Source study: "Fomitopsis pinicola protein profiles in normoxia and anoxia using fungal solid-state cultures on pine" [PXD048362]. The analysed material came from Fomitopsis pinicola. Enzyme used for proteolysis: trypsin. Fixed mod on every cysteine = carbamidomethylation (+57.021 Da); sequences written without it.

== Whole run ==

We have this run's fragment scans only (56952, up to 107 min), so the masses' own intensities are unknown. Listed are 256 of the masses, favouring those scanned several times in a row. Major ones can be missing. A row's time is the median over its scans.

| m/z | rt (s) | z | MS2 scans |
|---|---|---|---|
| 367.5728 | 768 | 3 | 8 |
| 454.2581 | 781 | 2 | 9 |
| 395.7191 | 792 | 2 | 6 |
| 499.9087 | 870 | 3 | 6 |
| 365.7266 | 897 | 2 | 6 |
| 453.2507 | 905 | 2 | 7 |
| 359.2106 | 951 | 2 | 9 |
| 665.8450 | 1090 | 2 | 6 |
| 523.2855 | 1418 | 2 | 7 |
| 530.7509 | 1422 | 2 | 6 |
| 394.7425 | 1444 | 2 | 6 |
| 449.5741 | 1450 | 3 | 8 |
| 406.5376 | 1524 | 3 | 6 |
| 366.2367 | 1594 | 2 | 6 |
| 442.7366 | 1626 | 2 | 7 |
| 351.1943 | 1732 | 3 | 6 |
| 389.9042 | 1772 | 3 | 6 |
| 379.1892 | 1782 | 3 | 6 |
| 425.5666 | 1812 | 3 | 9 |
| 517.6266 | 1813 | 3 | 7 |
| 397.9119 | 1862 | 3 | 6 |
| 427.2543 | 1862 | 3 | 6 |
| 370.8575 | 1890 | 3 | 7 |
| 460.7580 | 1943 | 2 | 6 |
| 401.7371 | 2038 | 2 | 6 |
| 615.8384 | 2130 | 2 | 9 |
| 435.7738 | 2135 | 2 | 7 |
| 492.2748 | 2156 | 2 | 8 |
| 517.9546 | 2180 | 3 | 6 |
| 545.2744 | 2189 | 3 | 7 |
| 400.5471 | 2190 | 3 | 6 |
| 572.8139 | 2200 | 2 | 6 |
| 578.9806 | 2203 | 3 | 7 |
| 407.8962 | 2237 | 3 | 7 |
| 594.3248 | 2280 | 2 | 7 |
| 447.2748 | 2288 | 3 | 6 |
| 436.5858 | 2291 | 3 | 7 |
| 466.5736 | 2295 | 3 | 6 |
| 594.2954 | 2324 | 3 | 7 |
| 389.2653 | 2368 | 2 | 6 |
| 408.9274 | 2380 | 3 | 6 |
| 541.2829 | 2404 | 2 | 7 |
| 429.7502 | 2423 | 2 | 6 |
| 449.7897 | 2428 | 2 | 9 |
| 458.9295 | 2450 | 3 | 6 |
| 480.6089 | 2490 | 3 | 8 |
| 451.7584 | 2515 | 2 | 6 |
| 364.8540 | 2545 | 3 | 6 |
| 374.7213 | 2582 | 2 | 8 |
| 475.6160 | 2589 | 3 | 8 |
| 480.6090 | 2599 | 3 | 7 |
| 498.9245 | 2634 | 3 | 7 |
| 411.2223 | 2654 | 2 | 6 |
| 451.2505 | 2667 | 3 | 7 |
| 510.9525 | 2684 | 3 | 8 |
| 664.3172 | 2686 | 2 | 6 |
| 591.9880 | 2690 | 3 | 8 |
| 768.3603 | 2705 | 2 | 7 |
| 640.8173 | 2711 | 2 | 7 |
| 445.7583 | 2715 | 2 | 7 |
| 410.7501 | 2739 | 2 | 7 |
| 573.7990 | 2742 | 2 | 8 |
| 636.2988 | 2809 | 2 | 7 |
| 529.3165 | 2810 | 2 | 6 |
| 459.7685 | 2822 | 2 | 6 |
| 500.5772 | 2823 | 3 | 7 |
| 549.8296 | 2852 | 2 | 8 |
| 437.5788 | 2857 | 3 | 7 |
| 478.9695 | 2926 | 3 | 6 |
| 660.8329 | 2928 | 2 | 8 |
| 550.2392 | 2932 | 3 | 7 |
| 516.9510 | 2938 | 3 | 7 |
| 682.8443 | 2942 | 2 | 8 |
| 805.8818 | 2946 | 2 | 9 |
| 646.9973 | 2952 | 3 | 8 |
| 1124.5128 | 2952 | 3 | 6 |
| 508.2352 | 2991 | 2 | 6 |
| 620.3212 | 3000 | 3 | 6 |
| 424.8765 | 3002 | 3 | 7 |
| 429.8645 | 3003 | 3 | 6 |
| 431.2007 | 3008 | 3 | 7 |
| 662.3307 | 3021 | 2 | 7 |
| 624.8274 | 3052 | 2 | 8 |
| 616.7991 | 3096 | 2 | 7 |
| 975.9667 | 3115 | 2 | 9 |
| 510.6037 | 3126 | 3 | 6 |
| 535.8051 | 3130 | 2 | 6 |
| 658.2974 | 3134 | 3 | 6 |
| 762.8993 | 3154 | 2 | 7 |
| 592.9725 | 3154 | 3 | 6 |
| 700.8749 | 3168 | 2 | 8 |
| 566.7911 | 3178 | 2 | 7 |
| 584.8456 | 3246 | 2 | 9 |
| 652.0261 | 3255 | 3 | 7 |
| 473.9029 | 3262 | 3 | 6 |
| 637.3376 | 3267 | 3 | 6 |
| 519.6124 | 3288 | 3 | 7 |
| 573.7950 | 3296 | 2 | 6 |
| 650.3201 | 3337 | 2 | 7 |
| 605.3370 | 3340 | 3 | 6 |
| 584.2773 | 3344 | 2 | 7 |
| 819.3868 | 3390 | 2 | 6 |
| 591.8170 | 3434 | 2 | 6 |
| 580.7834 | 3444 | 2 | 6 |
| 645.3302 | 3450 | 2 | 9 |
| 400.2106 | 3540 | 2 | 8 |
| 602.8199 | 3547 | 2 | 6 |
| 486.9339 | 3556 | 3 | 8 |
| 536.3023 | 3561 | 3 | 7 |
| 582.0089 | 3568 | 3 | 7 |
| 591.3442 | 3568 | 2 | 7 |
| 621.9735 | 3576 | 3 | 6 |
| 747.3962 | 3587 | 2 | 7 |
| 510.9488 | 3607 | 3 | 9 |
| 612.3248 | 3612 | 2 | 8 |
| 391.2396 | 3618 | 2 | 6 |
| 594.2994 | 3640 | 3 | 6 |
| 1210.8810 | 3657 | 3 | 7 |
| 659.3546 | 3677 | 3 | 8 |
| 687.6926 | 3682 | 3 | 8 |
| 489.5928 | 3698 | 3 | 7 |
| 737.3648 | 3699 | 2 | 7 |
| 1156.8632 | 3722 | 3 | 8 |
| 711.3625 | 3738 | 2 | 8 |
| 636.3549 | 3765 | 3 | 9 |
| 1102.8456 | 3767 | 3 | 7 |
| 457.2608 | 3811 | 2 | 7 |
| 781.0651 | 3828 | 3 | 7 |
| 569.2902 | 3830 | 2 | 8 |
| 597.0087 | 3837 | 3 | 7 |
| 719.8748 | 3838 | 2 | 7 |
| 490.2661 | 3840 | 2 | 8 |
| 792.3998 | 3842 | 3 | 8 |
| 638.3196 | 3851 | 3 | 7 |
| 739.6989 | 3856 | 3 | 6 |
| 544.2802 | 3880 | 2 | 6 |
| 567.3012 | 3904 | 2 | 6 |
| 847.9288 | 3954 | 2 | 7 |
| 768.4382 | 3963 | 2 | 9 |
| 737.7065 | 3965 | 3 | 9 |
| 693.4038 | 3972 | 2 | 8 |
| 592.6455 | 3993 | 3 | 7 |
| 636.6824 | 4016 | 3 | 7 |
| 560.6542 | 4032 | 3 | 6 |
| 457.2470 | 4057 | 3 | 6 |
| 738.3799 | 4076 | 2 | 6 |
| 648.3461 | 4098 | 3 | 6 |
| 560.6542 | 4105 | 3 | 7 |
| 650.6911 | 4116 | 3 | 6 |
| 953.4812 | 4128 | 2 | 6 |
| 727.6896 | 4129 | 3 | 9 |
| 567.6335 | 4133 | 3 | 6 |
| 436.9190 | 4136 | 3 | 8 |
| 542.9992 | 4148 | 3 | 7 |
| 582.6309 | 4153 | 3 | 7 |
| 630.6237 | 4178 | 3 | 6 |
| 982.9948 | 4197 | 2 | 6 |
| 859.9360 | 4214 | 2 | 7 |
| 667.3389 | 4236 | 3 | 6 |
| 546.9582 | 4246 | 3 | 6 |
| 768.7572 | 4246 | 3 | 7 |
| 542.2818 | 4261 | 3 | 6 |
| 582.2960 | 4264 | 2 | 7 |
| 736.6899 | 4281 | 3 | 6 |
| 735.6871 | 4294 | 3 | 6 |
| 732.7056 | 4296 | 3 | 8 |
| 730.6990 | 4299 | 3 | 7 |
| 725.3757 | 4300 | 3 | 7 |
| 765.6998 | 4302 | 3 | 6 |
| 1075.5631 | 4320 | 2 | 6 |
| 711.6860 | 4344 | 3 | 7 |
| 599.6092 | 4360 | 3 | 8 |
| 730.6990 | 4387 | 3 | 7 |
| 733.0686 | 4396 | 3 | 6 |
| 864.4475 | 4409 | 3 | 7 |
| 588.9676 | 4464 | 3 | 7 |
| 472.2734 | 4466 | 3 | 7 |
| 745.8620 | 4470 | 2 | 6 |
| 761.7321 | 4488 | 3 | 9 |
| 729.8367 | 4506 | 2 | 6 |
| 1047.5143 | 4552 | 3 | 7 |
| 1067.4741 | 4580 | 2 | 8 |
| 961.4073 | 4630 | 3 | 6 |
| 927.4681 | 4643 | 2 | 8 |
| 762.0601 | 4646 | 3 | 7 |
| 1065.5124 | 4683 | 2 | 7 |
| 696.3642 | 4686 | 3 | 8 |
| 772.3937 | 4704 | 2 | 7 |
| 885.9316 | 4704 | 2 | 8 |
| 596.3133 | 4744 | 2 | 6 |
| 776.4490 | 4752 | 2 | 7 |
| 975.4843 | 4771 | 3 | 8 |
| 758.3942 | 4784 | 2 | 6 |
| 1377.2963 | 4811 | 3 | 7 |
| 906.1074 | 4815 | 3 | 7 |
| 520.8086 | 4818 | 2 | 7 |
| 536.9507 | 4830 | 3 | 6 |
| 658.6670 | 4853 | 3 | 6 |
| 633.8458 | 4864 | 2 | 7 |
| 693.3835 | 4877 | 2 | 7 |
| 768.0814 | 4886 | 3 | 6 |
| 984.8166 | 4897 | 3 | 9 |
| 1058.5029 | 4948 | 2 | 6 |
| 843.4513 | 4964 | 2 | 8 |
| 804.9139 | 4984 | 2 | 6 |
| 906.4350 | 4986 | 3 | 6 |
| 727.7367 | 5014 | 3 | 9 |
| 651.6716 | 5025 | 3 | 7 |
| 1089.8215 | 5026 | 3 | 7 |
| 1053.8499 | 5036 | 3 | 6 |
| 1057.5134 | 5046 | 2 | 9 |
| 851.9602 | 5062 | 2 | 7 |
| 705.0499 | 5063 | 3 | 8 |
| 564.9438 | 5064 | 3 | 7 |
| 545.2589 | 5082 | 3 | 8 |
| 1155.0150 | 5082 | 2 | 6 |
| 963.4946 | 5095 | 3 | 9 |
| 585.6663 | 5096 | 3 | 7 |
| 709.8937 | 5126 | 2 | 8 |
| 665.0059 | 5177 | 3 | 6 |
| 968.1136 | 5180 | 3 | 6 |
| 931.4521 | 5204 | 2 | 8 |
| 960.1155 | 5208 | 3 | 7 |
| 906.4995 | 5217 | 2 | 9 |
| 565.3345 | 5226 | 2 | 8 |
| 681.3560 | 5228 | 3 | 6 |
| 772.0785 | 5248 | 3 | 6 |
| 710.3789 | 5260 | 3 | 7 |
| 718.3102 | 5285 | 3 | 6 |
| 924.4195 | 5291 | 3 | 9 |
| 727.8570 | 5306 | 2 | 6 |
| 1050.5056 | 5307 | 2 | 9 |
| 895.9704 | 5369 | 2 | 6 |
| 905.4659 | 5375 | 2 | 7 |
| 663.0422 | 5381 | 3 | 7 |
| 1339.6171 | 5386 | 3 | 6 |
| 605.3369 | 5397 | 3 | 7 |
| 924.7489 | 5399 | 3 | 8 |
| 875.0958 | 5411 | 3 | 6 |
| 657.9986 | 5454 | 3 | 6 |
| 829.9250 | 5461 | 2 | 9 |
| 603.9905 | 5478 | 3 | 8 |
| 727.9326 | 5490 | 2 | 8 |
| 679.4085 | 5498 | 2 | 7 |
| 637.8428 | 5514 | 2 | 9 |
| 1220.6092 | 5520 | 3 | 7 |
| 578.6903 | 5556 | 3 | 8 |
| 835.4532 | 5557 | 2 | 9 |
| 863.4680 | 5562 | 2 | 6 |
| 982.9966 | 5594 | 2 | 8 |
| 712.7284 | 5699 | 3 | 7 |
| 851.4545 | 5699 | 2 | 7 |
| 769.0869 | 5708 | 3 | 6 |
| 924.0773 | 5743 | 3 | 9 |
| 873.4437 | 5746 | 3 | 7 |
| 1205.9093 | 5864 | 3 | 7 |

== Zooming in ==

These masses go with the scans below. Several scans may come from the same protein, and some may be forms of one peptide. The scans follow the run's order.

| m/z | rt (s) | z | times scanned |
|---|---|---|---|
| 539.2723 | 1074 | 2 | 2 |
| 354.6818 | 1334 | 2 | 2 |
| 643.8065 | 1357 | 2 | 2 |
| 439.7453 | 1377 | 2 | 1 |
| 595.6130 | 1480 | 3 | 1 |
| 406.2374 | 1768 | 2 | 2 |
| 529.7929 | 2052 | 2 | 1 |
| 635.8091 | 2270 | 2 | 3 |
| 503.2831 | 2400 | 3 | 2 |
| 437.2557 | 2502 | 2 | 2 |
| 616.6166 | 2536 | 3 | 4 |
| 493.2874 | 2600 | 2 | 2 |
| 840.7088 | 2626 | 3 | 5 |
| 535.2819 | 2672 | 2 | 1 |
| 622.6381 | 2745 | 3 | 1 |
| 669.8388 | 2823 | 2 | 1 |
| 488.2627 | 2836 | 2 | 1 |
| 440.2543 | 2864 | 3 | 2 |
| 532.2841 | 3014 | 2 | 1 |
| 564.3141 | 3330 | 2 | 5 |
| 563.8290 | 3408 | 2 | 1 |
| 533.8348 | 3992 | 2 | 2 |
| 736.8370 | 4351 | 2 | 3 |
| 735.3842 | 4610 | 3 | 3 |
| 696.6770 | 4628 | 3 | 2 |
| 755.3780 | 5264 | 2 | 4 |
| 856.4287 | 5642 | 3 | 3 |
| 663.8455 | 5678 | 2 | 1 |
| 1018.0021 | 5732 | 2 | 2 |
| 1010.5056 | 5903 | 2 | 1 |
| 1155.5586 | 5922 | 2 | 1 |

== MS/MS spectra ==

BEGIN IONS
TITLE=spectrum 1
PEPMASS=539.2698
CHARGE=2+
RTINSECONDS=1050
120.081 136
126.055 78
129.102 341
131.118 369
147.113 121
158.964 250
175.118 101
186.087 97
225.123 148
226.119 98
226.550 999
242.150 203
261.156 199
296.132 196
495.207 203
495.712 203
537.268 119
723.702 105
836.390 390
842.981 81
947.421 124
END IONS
Ranking:
- IQNANFENK (confidence 99%)
Source protein: Mitochondrial carrier (DAEQUDRAFT_731515, A0A165M8E5, Daedalea quercina)
Identified fragments: y(1) (147.113); y(2) (261.156); y(4) (537.268); y(7) (836.390); b(2) (242.150); y(1)-18 (129.102); y(8)-17 (947.421); b(2)-17 (225.123); F immonium (120.081)

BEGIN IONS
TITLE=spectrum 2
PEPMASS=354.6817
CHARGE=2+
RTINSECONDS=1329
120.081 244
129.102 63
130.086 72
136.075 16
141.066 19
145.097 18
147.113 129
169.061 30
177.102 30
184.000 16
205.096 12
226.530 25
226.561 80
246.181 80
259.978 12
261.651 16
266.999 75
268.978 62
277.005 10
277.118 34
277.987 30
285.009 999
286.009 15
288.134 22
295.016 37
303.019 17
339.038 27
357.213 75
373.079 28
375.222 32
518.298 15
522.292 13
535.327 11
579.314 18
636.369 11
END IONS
Ranking: no peptide assigned

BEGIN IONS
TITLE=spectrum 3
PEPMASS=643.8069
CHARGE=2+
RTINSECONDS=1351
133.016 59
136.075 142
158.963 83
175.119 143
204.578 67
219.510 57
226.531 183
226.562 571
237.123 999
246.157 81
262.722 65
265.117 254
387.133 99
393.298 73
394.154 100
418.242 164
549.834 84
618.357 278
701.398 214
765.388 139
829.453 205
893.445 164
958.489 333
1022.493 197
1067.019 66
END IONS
Ranking:
- TYEQM(ox)SLATAR (confidence 99%)
Source protein: Gylcosyl hydrolase 115 C-terminal domain-containing protein (FOMPIDRAFT_1061103, S8E281, Fomitopsis schrenkii)
Identified fragments: y(1) (175.119); y(2) (246.157); y(4) (418.242); y(6) (618.357); y(7) (765.388); y(8) (893.445); y(9) (1022.493); b(2) (265.117); b(3) (394.154); y(8)-64 (829.453); y(9)-64 (958.489); a(2) (237.123); Y immonium (136.075)

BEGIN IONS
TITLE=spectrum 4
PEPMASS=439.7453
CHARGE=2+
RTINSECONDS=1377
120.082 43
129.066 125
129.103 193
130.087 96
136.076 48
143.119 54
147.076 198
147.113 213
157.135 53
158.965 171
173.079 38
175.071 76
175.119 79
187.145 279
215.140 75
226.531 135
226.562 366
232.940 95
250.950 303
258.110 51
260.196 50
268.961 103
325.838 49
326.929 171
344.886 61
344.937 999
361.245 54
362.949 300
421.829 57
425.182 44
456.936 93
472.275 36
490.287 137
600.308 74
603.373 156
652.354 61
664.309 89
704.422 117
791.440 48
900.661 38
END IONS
Ranking:
- SSTLETLK (confidence 99%)
Source protein: PPM-type phosphatase domain-containing protein (FOMPIDRAFT_1167964, S8DXY5, Fomitopsis schrenkii)
Identified fragments: y(1) (147.113); y(2) (260.196); y(3) (361.245); y(4) (490.287); y(5) (603.373); y(6) (704.422); y(7) (791.440); b(2) (175.071); y(1)-18 (129.103); y(1)-17 (130.087); y(4)-18 (472.275); b(3)-18 (258.110); a(2) (147.076)

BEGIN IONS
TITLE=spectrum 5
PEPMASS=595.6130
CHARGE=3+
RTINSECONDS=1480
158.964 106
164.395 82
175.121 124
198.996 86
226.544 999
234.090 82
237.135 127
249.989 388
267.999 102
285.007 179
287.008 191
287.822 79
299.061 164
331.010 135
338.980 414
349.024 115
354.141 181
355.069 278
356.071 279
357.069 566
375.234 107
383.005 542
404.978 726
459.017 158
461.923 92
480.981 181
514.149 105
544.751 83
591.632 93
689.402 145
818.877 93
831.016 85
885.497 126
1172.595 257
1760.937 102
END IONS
Ranking:
- MQSEHPADEANTVISR (confidence 90%)
Source protein: PPM-type phosphatase domain-containing protein (FOMPIDRAFT_1167964, S8DXY5, Fomitopsis schrenkii)
Identified fragments: y(1) (175.121); y(3) (375.234); y(6) (689.402); y(11) (1172.595); y(15)-17^2+ (818.877)

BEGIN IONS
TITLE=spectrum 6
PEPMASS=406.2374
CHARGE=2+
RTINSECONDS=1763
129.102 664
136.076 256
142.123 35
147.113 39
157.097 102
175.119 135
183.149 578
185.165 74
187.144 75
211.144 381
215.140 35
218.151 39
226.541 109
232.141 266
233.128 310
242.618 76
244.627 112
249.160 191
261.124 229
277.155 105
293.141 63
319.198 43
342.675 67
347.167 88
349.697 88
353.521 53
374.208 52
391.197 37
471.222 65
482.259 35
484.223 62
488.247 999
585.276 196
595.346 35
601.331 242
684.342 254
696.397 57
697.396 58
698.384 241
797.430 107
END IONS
Ranking:
- LPLPSER (confidence 99%)
Source protein: Gylcosyl hydrolase 115 C-terminal domain-containing protein (FOMPIDRAFT_1061103, S8E281, Fomitopsis schrenkii)
Identified fragments: y(1) (175.119); y(3) (391.197); y(4) (488.247); y(4)^2+ (244.627); y(5) (601.331); y(6) (698.384); y(6)^2+ (349.697); b(2) (211.144); y(4)-17 (471.222); a(2) (183.149)
Apparently also in the isolation window: GVPYIVTHDGR, 3+, precursor 405.22. Ions: b(2) (157.097); y(2) (232.141); y(3) (347.167); y(4) (484.223); y(5) (585.276); y(6) (684.342); y(7) (797.430)

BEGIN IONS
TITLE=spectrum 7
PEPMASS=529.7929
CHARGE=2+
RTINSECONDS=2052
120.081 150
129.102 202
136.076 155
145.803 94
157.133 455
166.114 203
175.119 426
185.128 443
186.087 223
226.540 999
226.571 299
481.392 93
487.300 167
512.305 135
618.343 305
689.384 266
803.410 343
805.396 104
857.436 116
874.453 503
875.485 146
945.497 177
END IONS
Ranking:
- LAANAMLAQR (confidence 99%)
Source protein: UDP-glucose 6-dehydrogenase (FOMPIDRAFT_79828, S8DQE8, Fomitopsis schrenkii)
Identified fragments: y(1) (175.119); y(4) (487.300); y(5) (618.343); y(6) (689.384); y(7) (803.410); y(8) (874.453); y(9) (945.497); b(2) (185.128); y(8)-17 (857.436); a(2) (157.133); internal AN (186.087)

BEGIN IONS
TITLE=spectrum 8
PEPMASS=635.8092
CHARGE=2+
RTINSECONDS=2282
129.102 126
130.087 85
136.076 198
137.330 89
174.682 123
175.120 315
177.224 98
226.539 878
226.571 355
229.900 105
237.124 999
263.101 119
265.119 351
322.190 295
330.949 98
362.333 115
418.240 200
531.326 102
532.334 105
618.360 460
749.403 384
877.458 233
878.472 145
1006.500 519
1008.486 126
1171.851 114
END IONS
Relative to scan 3, the neutral mass is about 16.00 Da lighter. Shared peaks include scan 3's b(2), y(1), y(4) and y(6). Moved by the same mass: that scan's y(7) to 749.403, y(8) to 877.458, y(9) to 1006.500.
Ranking:
- TYEQMSLATAR (confidence 99%)
Source protein: Gylcosyl hydrolase 115 C-terminal domain-containing protein (FOMPIDRAFT_1061103, S8E281, Fomitopsis schrenkii)
Identified fragments: y(1) (175.120); y(4) (418.240); y(5) (531.326); y(6) (618.360); y(7) (749.403); y(8) (877.458); y(9) (1006.500); b(2) (265.119); a(2) (237.124); Y immonium (136.076)

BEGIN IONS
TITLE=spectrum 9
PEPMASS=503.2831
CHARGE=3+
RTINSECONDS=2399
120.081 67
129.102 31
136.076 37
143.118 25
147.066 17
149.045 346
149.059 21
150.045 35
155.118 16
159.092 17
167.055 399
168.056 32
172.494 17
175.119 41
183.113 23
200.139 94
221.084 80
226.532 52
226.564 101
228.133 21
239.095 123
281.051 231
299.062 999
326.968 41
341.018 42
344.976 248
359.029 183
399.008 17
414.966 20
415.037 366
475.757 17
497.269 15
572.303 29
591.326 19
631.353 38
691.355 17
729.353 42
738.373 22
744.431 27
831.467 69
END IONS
Ranking:
- NLVGVGHSLGGGTLAR (confidence 90%)
Source protein: AB hydrolase-1 domain-containing protein (FOMPIDRAFT_1057159, S8EMD7, Fomitopsis schrenkii)
Identified fragments: y(1) (175.119); y(7) (631.353); y(8) (744.431); y(9) (831.467); y(13)^2+ (591.326); b(2) (228.133); y(10)-18^2+ (475.757); a(2) (200.139)

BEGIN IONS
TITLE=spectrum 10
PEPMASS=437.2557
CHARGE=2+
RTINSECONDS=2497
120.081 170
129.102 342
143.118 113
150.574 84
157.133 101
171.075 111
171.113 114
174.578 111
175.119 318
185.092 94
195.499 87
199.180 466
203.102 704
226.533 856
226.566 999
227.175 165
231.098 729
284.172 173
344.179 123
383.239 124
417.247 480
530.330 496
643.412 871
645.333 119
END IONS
Ranking:
- TELLLER (confidence 98%)
Source protein: Nucleosome assembly protein (FOMPIDRAFT_1024329, S8FBV3, Fomitopsis schrenkii)
Identified fragments: y(1) (175.119); y(3) (417.247); y(4) (530.330); y(5) (643.412); b(2) (231.098); b(3) (344.179); a(2) (203.102); internal LL-28 (199.180); internal LL (227.175)

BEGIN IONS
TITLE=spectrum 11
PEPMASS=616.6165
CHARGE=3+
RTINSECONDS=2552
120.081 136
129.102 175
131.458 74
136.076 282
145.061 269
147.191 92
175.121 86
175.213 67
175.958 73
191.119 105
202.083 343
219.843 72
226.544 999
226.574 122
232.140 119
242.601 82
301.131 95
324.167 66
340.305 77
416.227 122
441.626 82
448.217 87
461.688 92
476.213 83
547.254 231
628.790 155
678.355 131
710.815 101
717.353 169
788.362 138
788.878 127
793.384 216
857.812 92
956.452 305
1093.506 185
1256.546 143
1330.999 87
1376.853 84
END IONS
Ranking:
- SGGAGVYYHYDYVGSPR (confidence 99%)
Source protein: Gylcosyl hydrolase 115 C-terminal domain-containing protein (FOMPIDRAFT_1061103, S8E281, Fomitopsis schrenkii)
Identified fragments: y(1) (175.121); y(4) (416.227); y(6) (678.355); y(7) (793.384); y(8) (956.452); y(9) (1093.506); y(9)^2+ (547.254); y(10) (1256.546); y(10)^2+ (628.790); y(13)^2+ (788.362); b(2) (145.061); b(3) (202.083); internal YH (301.131); Y immonium (136.076)

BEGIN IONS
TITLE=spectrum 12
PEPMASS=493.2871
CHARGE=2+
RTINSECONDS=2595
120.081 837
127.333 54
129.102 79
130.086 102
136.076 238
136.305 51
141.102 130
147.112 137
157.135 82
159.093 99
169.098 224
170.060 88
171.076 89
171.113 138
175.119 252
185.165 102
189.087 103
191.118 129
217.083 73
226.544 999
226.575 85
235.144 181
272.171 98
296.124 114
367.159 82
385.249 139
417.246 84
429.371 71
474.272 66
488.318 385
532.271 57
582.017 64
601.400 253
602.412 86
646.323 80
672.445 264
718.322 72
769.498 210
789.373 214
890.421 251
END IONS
Ranking:
- ESPAITLVR (confidence 95%)
Source protein: UDP-glucose 6-dehydrogenase (FOMPIDRAFT_79828, S8DQE8, Fomitopsis schrenkii)
Identified fragments: y(1) (175.119); y(4) (488.318); y(5) (601.400); y(6) (672.445); y(7) (769.498); y(7)^2+ (385.249); b(2) (217.083); b(3)-18 (296.124); b(4)-18 (367.159); a(2) (189.087)

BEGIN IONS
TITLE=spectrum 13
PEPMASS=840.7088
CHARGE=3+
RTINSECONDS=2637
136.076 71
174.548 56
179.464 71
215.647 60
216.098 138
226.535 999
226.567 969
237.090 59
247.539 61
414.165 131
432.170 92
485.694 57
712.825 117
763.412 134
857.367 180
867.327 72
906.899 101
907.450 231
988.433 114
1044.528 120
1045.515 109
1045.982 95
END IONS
Ranking:
- TNSEIYVSSDGCYHGSPTVQYR (confidence 90%)
Source protein: Gylcosyl hydrolase 115 C-terminal domain-containing protein (FOMPIDRAFT_1061103, S8E281, Fomitopsis schrenkii)
Identified fragments: y(6) (763.412); y(8) (907.450); y(9) (1044.528); y(12)^2+ (712.825); y(15)^2+ (857.367); y(16)^2+ (906.899); y(17)^2+ (988.433); b(2) (216.098); b(4) (432.170); b(4)-18 (414.165); Y immonium (136.076)

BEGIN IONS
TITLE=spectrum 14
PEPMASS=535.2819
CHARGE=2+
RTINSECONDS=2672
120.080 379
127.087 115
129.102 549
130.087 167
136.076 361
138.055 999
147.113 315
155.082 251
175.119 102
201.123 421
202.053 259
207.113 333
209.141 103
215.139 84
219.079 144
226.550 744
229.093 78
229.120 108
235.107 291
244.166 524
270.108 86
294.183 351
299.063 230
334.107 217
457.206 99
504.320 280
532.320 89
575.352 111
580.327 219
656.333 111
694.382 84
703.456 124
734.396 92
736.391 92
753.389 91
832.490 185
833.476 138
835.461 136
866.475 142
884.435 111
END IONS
Ranking:
- AYVTIYDPK (confidence 95%)
Source protein: UDP-glucose 6-dehydrogenase (FOMPIDRAFT_79828, S8DQE8, Fomitopsis schrenkii)
Identified fragments: y(1) (147.113); y(2) (244.166); y(6) (736.391); y(7) (835.461); b(2) (235.107); y(1)-18 (129.102); y(1)-17 (130.087); a(2) (207.113); Y immonium (136.076)
Apparently also in the isolation window: AM(ox)DLGGNVEKAPIFK, 3+, precursor 535.95. Ions: b(2) (219.079); y(2) (294.183); b(3) (334.107); y(4) (504.320); y(5) (575.352); y(6) (703.456); y(7) (832.490)

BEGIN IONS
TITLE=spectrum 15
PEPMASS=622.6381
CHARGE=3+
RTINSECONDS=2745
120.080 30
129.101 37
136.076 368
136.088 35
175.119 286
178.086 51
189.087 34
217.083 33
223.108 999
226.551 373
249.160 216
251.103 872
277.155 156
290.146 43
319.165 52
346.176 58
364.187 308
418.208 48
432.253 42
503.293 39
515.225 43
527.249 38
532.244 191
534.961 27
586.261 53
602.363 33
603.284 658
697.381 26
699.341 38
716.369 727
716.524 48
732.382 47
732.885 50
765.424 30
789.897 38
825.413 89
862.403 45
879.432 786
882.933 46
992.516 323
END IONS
Ranking:
- TDADANDREIYVAGLSR (confidence 90%)
Source protein: U4/U6 snRNA-associated-splicing factor PRP24 (FOMPIDRAFT_1024621, S8E4X2, Fomitopsis schrenkii)
Identified fragments: y(1) (175.119); y(4) (432.253); y(5) (503.293); y(6) (602.363); y(7) (765.424); y(13)^2+ (732.382); y(14)^2+ (789.897); y(15)^2+ (825.413); y(16)^2+ (882.933); b(2) (217.083); a(2) (189.087); Y immonium (136.076); y(13)^2+ M+1 (732.885)
Apparently also in the isolation window: SYLYLANQDR, 2+, precursor 621.81. Ions: b(2) (251.103); y(2) (290.146); b(3) (364.187); b(4) (527.249); y(4) (532.244); y(5) (603.284); y(6) (716.369); y(7) (879.432); y(8) (992.516)

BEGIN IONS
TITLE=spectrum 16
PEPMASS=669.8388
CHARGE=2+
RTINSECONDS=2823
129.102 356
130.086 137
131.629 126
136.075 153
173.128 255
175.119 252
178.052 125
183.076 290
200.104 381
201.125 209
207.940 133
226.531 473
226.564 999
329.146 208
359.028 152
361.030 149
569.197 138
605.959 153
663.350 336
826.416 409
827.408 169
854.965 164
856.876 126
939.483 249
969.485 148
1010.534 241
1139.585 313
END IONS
Ranking:
- AQEALYPVYER (confidence 99%)
Source protein: Nucleosome assembly protein (FOMPIDRAFT_1024329, S8FBV3, Fomitopsis schrenkii)
Identified fragments: y(1) (175.119); y(5) (663.350); y(6) (826.416); y(7) (939.483); y(8) (1010.534); y(9) (1139.585); b(2) (200.104); b(3) (329.146); b(2)-17 (183.076); Y immonium (136.075)

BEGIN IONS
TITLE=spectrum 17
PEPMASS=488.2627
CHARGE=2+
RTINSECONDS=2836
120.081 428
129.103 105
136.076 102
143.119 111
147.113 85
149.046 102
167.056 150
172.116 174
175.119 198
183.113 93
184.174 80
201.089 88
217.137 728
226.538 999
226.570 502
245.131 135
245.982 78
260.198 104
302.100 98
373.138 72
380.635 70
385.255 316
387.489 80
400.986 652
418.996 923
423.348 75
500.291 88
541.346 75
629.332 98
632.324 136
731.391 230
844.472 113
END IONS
Ranking:
- MIVDADALK (confidence 99%)
Source protein: UDP-glucose 6-dehydrogenase (FOMPIDRAFT_79828, S8DQE8, Fomitopsis schrenkii)
Identified fragments: y(1) (147.113); y(2) (260.198); y(6) (632.324); y(7) (731.391); y(8) (844.472); b(2) (245.131); y(1)-18 (129.103); a(2) (217.137); internal DAD (302.100)

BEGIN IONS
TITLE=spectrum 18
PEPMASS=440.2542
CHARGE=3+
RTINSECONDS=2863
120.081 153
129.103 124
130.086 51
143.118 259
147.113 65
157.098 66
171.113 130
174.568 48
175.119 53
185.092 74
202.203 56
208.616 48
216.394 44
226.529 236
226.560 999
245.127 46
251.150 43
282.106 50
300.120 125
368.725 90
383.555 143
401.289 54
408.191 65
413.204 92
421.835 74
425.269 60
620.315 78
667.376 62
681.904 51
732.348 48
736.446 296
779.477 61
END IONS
Ranking:
- VAPSDLPTHLIR (confidence 90%)
Source protein: AB hydrolase-1 domain-containing protein (FOMPIDRAFT_1057159, S8EMD7, Fomitopsis schrenkii)
Identified fragments: y(1) (175.119); y(3) (401.289); y(6) (736.446); y(6)^2+ (368.725); y(7)^2+ (425.269); y(10)^3+ (383.555); b(2) (171.113); a(2) (143.118); internal PSD-18 (282.106); internal PSD (300.120); internal PSDL (413.204)

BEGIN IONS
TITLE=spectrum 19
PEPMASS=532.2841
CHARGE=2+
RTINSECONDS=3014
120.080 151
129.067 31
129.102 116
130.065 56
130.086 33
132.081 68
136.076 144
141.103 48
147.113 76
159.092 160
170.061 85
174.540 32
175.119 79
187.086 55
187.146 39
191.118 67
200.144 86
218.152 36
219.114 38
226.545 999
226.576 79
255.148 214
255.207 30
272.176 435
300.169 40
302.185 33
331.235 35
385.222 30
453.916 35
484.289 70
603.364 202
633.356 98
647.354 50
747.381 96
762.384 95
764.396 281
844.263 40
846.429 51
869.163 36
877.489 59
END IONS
Ranking:
- WIMSSQLAK (confidence 99%)
Source protein: Gylcosyl hydrolase 115 C-terminal domain-containing protein (FOMPIDRAFT_1061103, S8E281, Fomitopsis schrenkii)
Identified fragments: y(1) (147.113); y(2) (218.152); y(3) (331.235); y(6) (633.356); y(7) (764.396); y(8) (877.489); b(2) (300.169); b(7) (846.429); y(1)-18 (129.102); y(1)-17 (130.086); y(7)-17 (747.381); a(2) (272.176); W immonium (159.092)
Apparently also in the isolation window: RVEVYDTQPAFLR, 3+, precursor 531.95. Ions: y(1) (175.119); b(3) (385.222); b(4) (484.289); y(5) (603.364); b(5) (647.354); b(6) (762.384)

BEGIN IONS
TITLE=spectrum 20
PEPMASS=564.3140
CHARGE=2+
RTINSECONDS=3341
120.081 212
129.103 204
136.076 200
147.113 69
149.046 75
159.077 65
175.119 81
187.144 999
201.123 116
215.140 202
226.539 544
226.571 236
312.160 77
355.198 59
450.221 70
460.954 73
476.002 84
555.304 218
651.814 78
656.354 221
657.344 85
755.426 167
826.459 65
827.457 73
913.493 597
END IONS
Ranking:
- TLSAVTPWPR (confidence 99%)
Source protein: Gylcosyl hydrolase 115 C-terminal domain-containing protein (FOMPIDRAFT_1061103, S8E281, Fomitopsis schrenkii)
Identified fragments: y(1) (175.119); y(4) (555.304); y(5) (656.354); y(6) (755.426); y(7) (826.459); y(8) (913.493); b(2) (215.140); b(4)-18 (355.198); a(2) (187.144); internal SA (159.077); internal LS (201.123)

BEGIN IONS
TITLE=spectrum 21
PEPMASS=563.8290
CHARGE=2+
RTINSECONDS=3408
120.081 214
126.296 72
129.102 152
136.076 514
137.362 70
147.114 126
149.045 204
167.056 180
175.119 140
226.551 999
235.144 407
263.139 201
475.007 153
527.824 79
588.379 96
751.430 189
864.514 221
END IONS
Ranking:
- VYIYGTALVK (confidence 90%)
Source protein: Cyanamide hydratase (DAEQUDRAFT_721564, A0A165TIY3, Daedalea quercina)
Identified fragments: y(1) (147.114); y(6) (588.379); y(7) (751.430); y(8) (864.514); b(2) (263.139); y(1)-18 (129.102); a(2) (235.144); Y immonium (136.076)

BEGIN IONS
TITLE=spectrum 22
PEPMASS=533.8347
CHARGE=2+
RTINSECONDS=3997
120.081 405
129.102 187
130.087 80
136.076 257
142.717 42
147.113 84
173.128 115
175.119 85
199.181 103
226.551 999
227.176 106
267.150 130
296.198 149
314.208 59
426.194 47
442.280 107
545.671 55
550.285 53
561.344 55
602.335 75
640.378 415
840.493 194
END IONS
Ranking:
- LLSIPAPLSR (confidence 90%)
Source protein: PPM-type phosphatase domain-containing protein (FOMPIDRAFT_1167964, S8DXY5, Fomitopsis schrenkii)
Identified fragments: y(1) (175.119); y(6) (640.378); y(8) (840.493); b(2) (227.176); b(3) (314.208); b(3)-18 (296.198); a(2) (199.181)

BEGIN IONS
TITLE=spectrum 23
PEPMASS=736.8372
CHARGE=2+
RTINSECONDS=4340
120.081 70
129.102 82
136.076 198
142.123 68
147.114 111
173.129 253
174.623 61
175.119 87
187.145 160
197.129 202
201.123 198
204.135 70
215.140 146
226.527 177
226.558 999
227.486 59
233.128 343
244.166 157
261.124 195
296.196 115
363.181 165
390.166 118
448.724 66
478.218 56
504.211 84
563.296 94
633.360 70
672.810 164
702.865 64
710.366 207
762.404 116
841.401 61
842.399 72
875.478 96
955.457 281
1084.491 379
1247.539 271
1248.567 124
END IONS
Ranking:
- GAPYENMFTVGMR (confidence 99%)
Source protein: Gylcosyl hydrolase 115 C-terminal domain-containing protein (FOMPIDRAFT_1061103, S8E281, Fomitopsis schrenkii)
Identified fragments: y(1) (175.119); y(3) (363.181); y(5) (563.296); y(6) (710.366); y(7) (841.401); y(8) (955.457); y(9) (1084.491); y(10) (1247.539); y(11)^2+ (672.810); internal PYE (390.166); internal PYEN (504.211); F immonium (120.081); Y immonium (136.076)

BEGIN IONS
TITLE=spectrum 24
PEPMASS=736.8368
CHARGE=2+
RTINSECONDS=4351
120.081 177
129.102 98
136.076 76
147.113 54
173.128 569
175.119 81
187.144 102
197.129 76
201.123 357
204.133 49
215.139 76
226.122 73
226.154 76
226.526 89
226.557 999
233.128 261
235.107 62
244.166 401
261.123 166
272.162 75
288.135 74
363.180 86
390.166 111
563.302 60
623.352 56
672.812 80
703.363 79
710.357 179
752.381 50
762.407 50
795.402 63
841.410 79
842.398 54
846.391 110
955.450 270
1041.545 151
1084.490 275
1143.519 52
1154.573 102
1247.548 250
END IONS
Same precursor as scan 23 and at about the same time. Shared peaks include scan 23's y(3), y(5), y(6), y(7), y(8), y(9), y(10) and y(11)^2+.
Ranking:
- GAPYENMFTVGMR (confidence 99%)
Source protein: Gylcosyl hydrolase 115 C-terminal domain-containing protein (FOMPIDRAFT_1061103, S8E281, Fomitopsis schrenkii)
Identified fragments: y(1) (175.119); y(3) (363.180); y(5) (563.302); y(6) (710.357); y(7) (841.410); y(8) (955.450); y(9) (1084.490); y(10) (1247.548); y(11)^2+ (672.812); b(3) (226.122); internal PYE (390.166); F immonium (120.081); Y immonium (136.076)

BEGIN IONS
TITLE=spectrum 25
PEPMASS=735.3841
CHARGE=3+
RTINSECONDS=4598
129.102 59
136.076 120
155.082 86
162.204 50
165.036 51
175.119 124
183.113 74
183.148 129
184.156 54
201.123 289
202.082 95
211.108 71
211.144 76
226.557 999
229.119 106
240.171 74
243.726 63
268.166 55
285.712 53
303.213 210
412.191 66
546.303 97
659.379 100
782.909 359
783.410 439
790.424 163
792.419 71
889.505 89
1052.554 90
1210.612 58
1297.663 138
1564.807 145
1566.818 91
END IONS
Ranking:
- EVSNPLPGISSAYVMIGADKR (confidence 99%)
Source protein: Gylcosyl hydrolase 115 C-terminal domain-containing protein (FOMPIDRAFT_1061103, S8E281, Fomitopsis schrenkii)
Identified fragments: y(1) (175.119); y(2) (303.213); y(5) (546.303); y(6) (659.379); y(7) (790.424); y(8) (889.505); y(9) (1052.554); y(11) (1210.612); y(12) (1297.663); y(15) (1564.807); y(15)^2+ (782.909); b(2) (229.119); b(2)-18 (211.108); a(2) (201.123); internal PG (155.082); internal PL-28 (183.148); internal SN (202.082); internal PL (211.144); internal LPG (268.166); Y immonium (136.076); y(15)^2+ M+1 (783.410)

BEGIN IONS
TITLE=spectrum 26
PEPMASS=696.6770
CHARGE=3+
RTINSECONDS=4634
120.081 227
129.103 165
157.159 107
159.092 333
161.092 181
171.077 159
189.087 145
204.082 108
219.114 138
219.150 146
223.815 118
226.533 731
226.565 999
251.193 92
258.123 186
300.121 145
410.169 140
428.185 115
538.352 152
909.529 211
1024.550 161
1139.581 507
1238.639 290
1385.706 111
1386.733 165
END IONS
Ranking:
- STEGAWAFVDDNVGTHLIR (confidence 90%)
Source protein: PPM-type phosphatase domain-containing protein (FOMPIDRAFT_1167964, S8DXY5, Fomitopsis schrenkii)
Identified fragments: y(4) (538.352); y(8) (909.529); y(9) (1024.550); y(10) (1139.581); y(11) (1238.639); y(12) (1385.706); b(2) (189.087); b(2)-18 (171.077); b(3)-18 (300.121); b(5)-18 (428.185); a(2) (161.092); internal AF (219.114); internal AW (258.123); F immonium (120.081); W immonium (159.092)

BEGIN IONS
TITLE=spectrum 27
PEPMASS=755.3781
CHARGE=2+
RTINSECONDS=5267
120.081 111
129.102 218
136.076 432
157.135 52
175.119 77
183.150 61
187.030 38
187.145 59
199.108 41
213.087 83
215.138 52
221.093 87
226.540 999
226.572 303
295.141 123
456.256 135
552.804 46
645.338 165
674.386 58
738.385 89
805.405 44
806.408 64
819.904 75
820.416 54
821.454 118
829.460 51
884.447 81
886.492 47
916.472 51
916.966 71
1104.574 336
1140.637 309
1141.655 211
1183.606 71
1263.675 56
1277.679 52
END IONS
Ranking:
- YGGQPWFSDIIAR (confidence 90%)
Source protein: Mitochondrial carrier (DAEQUDRAFT_731515, A0A165M8E5, Daedalea quercina)
Identified fragments: y(1) (175.119); y(6) (674.386); y(7) (821.454); y(11)^2+ (645.338); b(2) (221.093); F immonium (120.081); Y immonium (136.076)

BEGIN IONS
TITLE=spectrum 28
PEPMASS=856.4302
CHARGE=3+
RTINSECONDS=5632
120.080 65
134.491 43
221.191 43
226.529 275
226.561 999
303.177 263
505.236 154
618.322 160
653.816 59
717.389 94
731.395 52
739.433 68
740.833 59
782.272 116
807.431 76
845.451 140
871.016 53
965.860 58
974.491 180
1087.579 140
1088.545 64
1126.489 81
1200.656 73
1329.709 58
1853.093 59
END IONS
Ranking:
- GNGDEPLSGGQNIQLLEQVISDQR (confidence 90%)
Source protein: Gylcosyl hydrolase 115 C-terminal domain-containing protein (FOMPIDRAFT_1061103, S8E281, Fomitopsis schrenkii)
Identified fragments: y(2) (303.177); y(4) (505.236); y(5) (618.322); y(6) (717.389); y(7) (845.451); y(8) (974.491); y(9) (1087.579); y(10) (1200.656); b(12) (1126.489)

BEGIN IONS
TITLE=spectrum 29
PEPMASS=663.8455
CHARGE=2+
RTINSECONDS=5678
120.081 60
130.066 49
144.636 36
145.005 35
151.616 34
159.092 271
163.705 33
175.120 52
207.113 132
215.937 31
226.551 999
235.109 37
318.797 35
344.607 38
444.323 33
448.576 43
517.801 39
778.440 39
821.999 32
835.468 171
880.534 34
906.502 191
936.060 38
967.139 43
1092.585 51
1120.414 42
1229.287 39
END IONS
Ranking:
- SFWAGYLDVLR (confidence 99%)
Source protein: U4/U6 snRNA-associated-splicing factor PRP24 (FOMPIDRAFT_1024621, S8E4X2, Fomitopsis schrenkii)
Identified fragments: y(1) (175.120); y(6) (778.440); y(7) (835.468); y(8) (906.502); y(9) (1092.585); b(2) (235.109); a(2) (207.113); F immonium (120.081); W immonium (159.092)

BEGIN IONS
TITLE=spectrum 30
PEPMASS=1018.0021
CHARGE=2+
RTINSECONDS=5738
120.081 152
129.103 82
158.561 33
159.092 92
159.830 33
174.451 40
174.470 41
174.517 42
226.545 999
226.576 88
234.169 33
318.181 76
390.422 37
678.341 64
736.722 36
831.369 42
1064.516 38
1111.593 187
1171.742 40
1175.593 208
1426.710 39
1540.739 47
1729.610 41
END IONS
Ranking:
- GIFLNDEAPALTDWAM(ox)VR (confidence 60%)
Source protein: Gylcosyl hydrolase 115 C-terminal domain-containing protein (FOMPIDRAFT_1061103, S8E281, Fomitopsis schrenkii), if the peptide is right
Identified fragments: y(5) (678.341); y(10) (1175.593); b(3) (318.181); y(10)-64 (1111.593); y(14)-64 (1540.739); F immonium (120.081); W immonium (159.092)

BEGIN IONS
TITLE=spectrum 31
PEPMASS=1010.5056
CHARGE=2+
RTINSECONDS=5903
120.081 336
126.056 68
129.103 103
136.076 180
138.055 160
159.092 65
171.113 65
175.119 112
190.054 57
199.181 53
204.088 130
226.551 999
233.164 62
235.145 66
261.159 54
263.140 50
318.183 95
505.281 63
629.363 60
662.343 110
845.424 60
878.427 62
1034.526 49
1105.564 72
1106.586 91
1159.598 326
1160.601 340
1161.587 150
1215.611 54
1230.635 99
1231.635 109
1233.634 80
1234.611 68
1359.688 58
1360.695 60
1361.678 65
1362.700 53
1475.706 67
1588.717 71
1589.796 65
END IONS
Ranking:
- GIFLNDEAPALTDWAMVR via the M+1 peak (confidence 99%)
Source protein: Gylcosyl hydrolase 115 C-terminal domain-containing protein (FOMPIDRAFT_1061103, S8E281, Fomitopsis schrenkii)
Identified fragments: y(1) (175.119); y(5) (662.343); y(7) (878.427); y(10) (1159.598); y(11) (1230.635); y(12) (1359.688); b(2) (171.113); b(3) (318.183); F immonium (120.081); W immonium (159.092); y(10) M+1 (1160.601); y(11) M+1 (1231.635); y(12) M+1 (1360.695)

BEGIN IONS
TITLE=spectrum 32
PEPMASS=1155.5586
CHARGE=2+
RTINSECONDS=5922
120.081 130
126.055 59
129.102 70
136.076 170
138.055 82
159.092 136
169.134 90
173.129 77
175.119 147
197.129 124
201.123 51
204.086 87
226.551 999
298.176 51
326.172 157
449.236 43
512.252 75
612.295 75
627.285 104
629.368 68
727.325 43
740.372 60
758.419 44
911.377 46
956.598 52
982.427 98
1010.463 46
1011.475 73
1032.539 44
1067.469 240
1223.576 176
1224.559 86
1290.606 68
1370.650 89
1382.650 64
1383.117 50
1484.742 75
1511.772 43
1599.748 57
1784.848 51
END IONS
Ranking:
- SIPVEWDLFGVGPWDYSTNK (confidence 99%)
Source protein: Gylcosyl hydrolase 115 C-terminal domain-containing protein (FOMPIDRAFT_1061103, S8E281, Fomitopsis schrenkii)
Identified fragments: y(4) (449.236); y(5) (612.295); y(6) (727.325); y(8) (1010.463); y(9) (1067.469); y(11) (1223.576); y(12) (1370.650); y(15) (1784.848); b(2) (201.123); b(3) (298.176); y(1)-18 (129.102); a(2) (173.129); internal PVE (326.172); internal PVEW (512.252); F immonium (120.081); Y immonium (136.076); W immonium (159.092)

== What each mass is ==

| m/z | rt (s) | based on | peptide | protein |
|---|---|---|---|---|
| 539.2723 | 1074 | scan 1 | IQNANFENK | Mitochondrial carrier (A0A165M8E5) |
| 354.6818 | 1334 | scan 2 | no label | - |
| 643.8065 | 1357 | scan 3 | TYEQM(ox)SLATAR | Gylcosyl hydrolase 115 C-terminal domain-containing protein (S8E281) |
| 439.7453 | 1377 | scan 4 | SSTLETLK | PPM-type phosphatase domain-containing protein (S8DXY5) |
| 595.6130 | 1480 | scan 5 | MQSEHPADEANTVISR | PPM-type phosphatase domain-containing protein (S8DXY5) |
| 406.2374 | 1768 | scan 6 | LPLPSER | Gylcosyl hydrolase 115 C-terminal domain-containing protein (S8E281) |
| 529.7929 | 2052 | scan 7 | LAANAMLAQR | UDP-glucose 6-dehydrogenase (S8DQE8) |
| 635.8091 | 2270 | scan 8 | TYEQMSLATAR | Gylcosyl hydrolase 115 C-terminal domain-containing protein (S8E281) |
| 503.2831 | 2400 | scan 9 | NLVGVGHSLGGGTLAR | AB hydrolase-1 domain-containing protein (S8EMD7) |
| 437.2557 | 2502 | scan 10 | TELLLER | Nucleosome assembly protein (S8FBV3) |
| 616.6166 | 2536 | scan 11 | SGGAGVYYHYDYVGSPR | Gylcosyl hydrolase 115 C-terminal domain-containing protein (S8E281) |
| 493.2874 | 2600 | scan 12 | ESPAITLVR | UDP-glucose 6-dehydrogenase (S8DQE8) |
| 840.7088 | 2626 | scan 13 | TNSEIYVSSDGCYHGSPTVQYR | Gylcosyl hydrolase 115 C-terminal domain-containing protein (S8E281) |
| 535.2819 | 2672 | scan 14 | AYVTIYDPK | UDP-glucose 6-dehydrogenase (S8DQE8) |
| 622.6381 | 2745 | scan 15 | TDADANDREIYVAGLSR | U4/U6 snRNA-associated-splicing factor PRP24 (S8E4X2) |
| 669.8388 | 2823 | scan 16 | AQEALYPVYER | Nucleosome assembly protein (S8FBV3) |
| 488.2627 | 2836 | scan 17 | MIVDADALK | UDP-glucose 6-dehydrogenase (S8DQE8) |
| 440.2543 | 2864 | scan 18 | VAPSDLPTHLIR | AB hydrolase-1 domain-containing protein (S8EMD7) |
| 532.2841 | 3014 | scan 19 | WIMSSQLAK | Gylcosyl hydrolase 115 C-terminal domain-containing protein (S8E281) |
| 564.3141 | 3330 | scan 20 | TLSAVTPWPR | Gylcosyl hydrolase 115 C-terminal domain-containing protein (S8E281) |
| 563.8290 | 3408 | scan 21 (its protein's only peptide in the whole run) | VYIYGTALVK | Cyanamide hydratase (A0A165TIY3) (rests on one peptide) |
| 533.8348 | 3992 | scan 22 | LLSIPAPLSR | PPM-type phosphatase domain-containing protein (S8DXY5) |
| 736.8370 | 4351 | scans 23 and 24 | GAPYENMFTVGMR | Gylcosyl hydrolase 115 C-terminal domain-containing protein (S8E281) |
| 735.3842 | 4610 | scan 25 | EVSNPLPGISSAYVMIGADKR | Gylcosyl hydrolase 115 C-terminal domain-containing protein (S8E281) |
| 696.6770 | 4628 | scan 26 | STEGAWAFVDDNVGTHLIR | PPM-type phosphatase domain-containing protein (S8DXY5) |
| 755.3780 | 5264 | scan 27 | YGGQPWFSDIIAR | Mitochondrial carrier (A0A165M8E5) |
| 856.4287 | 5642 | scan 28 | GNGDEPLSGGQNIQLLEQVISDQR | Gylcosyl hydrolase 115 C-terminal domain-containing protein (S8E281) |
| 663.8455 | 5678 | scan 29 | SFWAGYLDVLR | U4/U6 snRNA-associated-splicing factor PRP24 (S8E4X2) |
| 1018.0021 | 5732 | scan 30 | GIFLNDEAPALTDWAM(ox)VR (uncertain) | Gylcosyl hydrolase 115 C-terminal domain-containing protein (S8E281), if the peptide is right |
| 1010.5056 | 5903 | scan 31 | GIFLNDEAPALTDWAMVR via the M+1 peak | Gylcosyl hydrolase 115 C-terminal domain-containing protein (S8E281) |
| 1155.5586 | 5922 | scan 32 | SIPVEWDLFGVGPWDYSTNK | Gylcosyl hydrolase 115 C-terminal domain-containing protein (S8E281) |

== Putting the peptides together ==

- Scans 1 and 27: 2 peptides of Mitochondrial carrier (DAEQUDRAFT_731515, A0A165M8E5, Daedalea quercina). These scans cover residues 92-104 and 239-247 of its 299 residues.
- Scans 3, 6, 8, 11, 13, 19, 20, 23, 24, 25, 28, 31 and 32: 11 peptides of Gylcosyl hydrolase 115 C-terminal domain-containing protein (FOMPIDRAFT_1061103, S8E281, Fomitopsis schrenkii). These scans cover residues 134-154, 182-221, 293-312, 326-362, 416-422, 425-441, 445-464 and 855-864 of its 1001 residues. Scan 30 may belong here too.
- Scans 4, 5, 22 and 26: 4 peptides of PPM-type phosphatase domain-containing protein (FOMPIDRAFT_1167964, S8DXY5, Fomitopsis schrenkii). These scans cover residues 162-169, 305-320, 462-480 and 494-503 of its 531 residues.
- Scans 7, 12, 14 and 17: 4 peptides of UDP-glucose 6-dehydrogenase (FOMPIDRAFT_79828, S8DQE8, Fomitopsis schrenkii). These scans cover residues 225-234, 351-359, 366-374 and 448-456 of its 471 residues.
- Scans 9 and 18: 2 peptides of AB hydrolase-1 domain-containing protein (FOMPIDRAFT_1057159, S8EMD7, Fomitopsis schrenkii). These scans cover residues 219-230 and 248-263 of its 451 residues.
- Scans 10 and 16: 2 peptides of Nucleosome assembly protein (FOMPIDRAFT_1024329, S8FBV3, Fomitopsis schrenkii). These scans cover residues 43-49 and 51-61 of its 272 residues.
- Scans 15 and 29: 2 peptides of U4/U6 snRNA-associated-splicing factor PRP24 (FOMPIDRAFT_1024621, S8E4X2, Fomitopsis schrenkii). These scans cover residues 299-309 and 776-792 of its 1029 residues.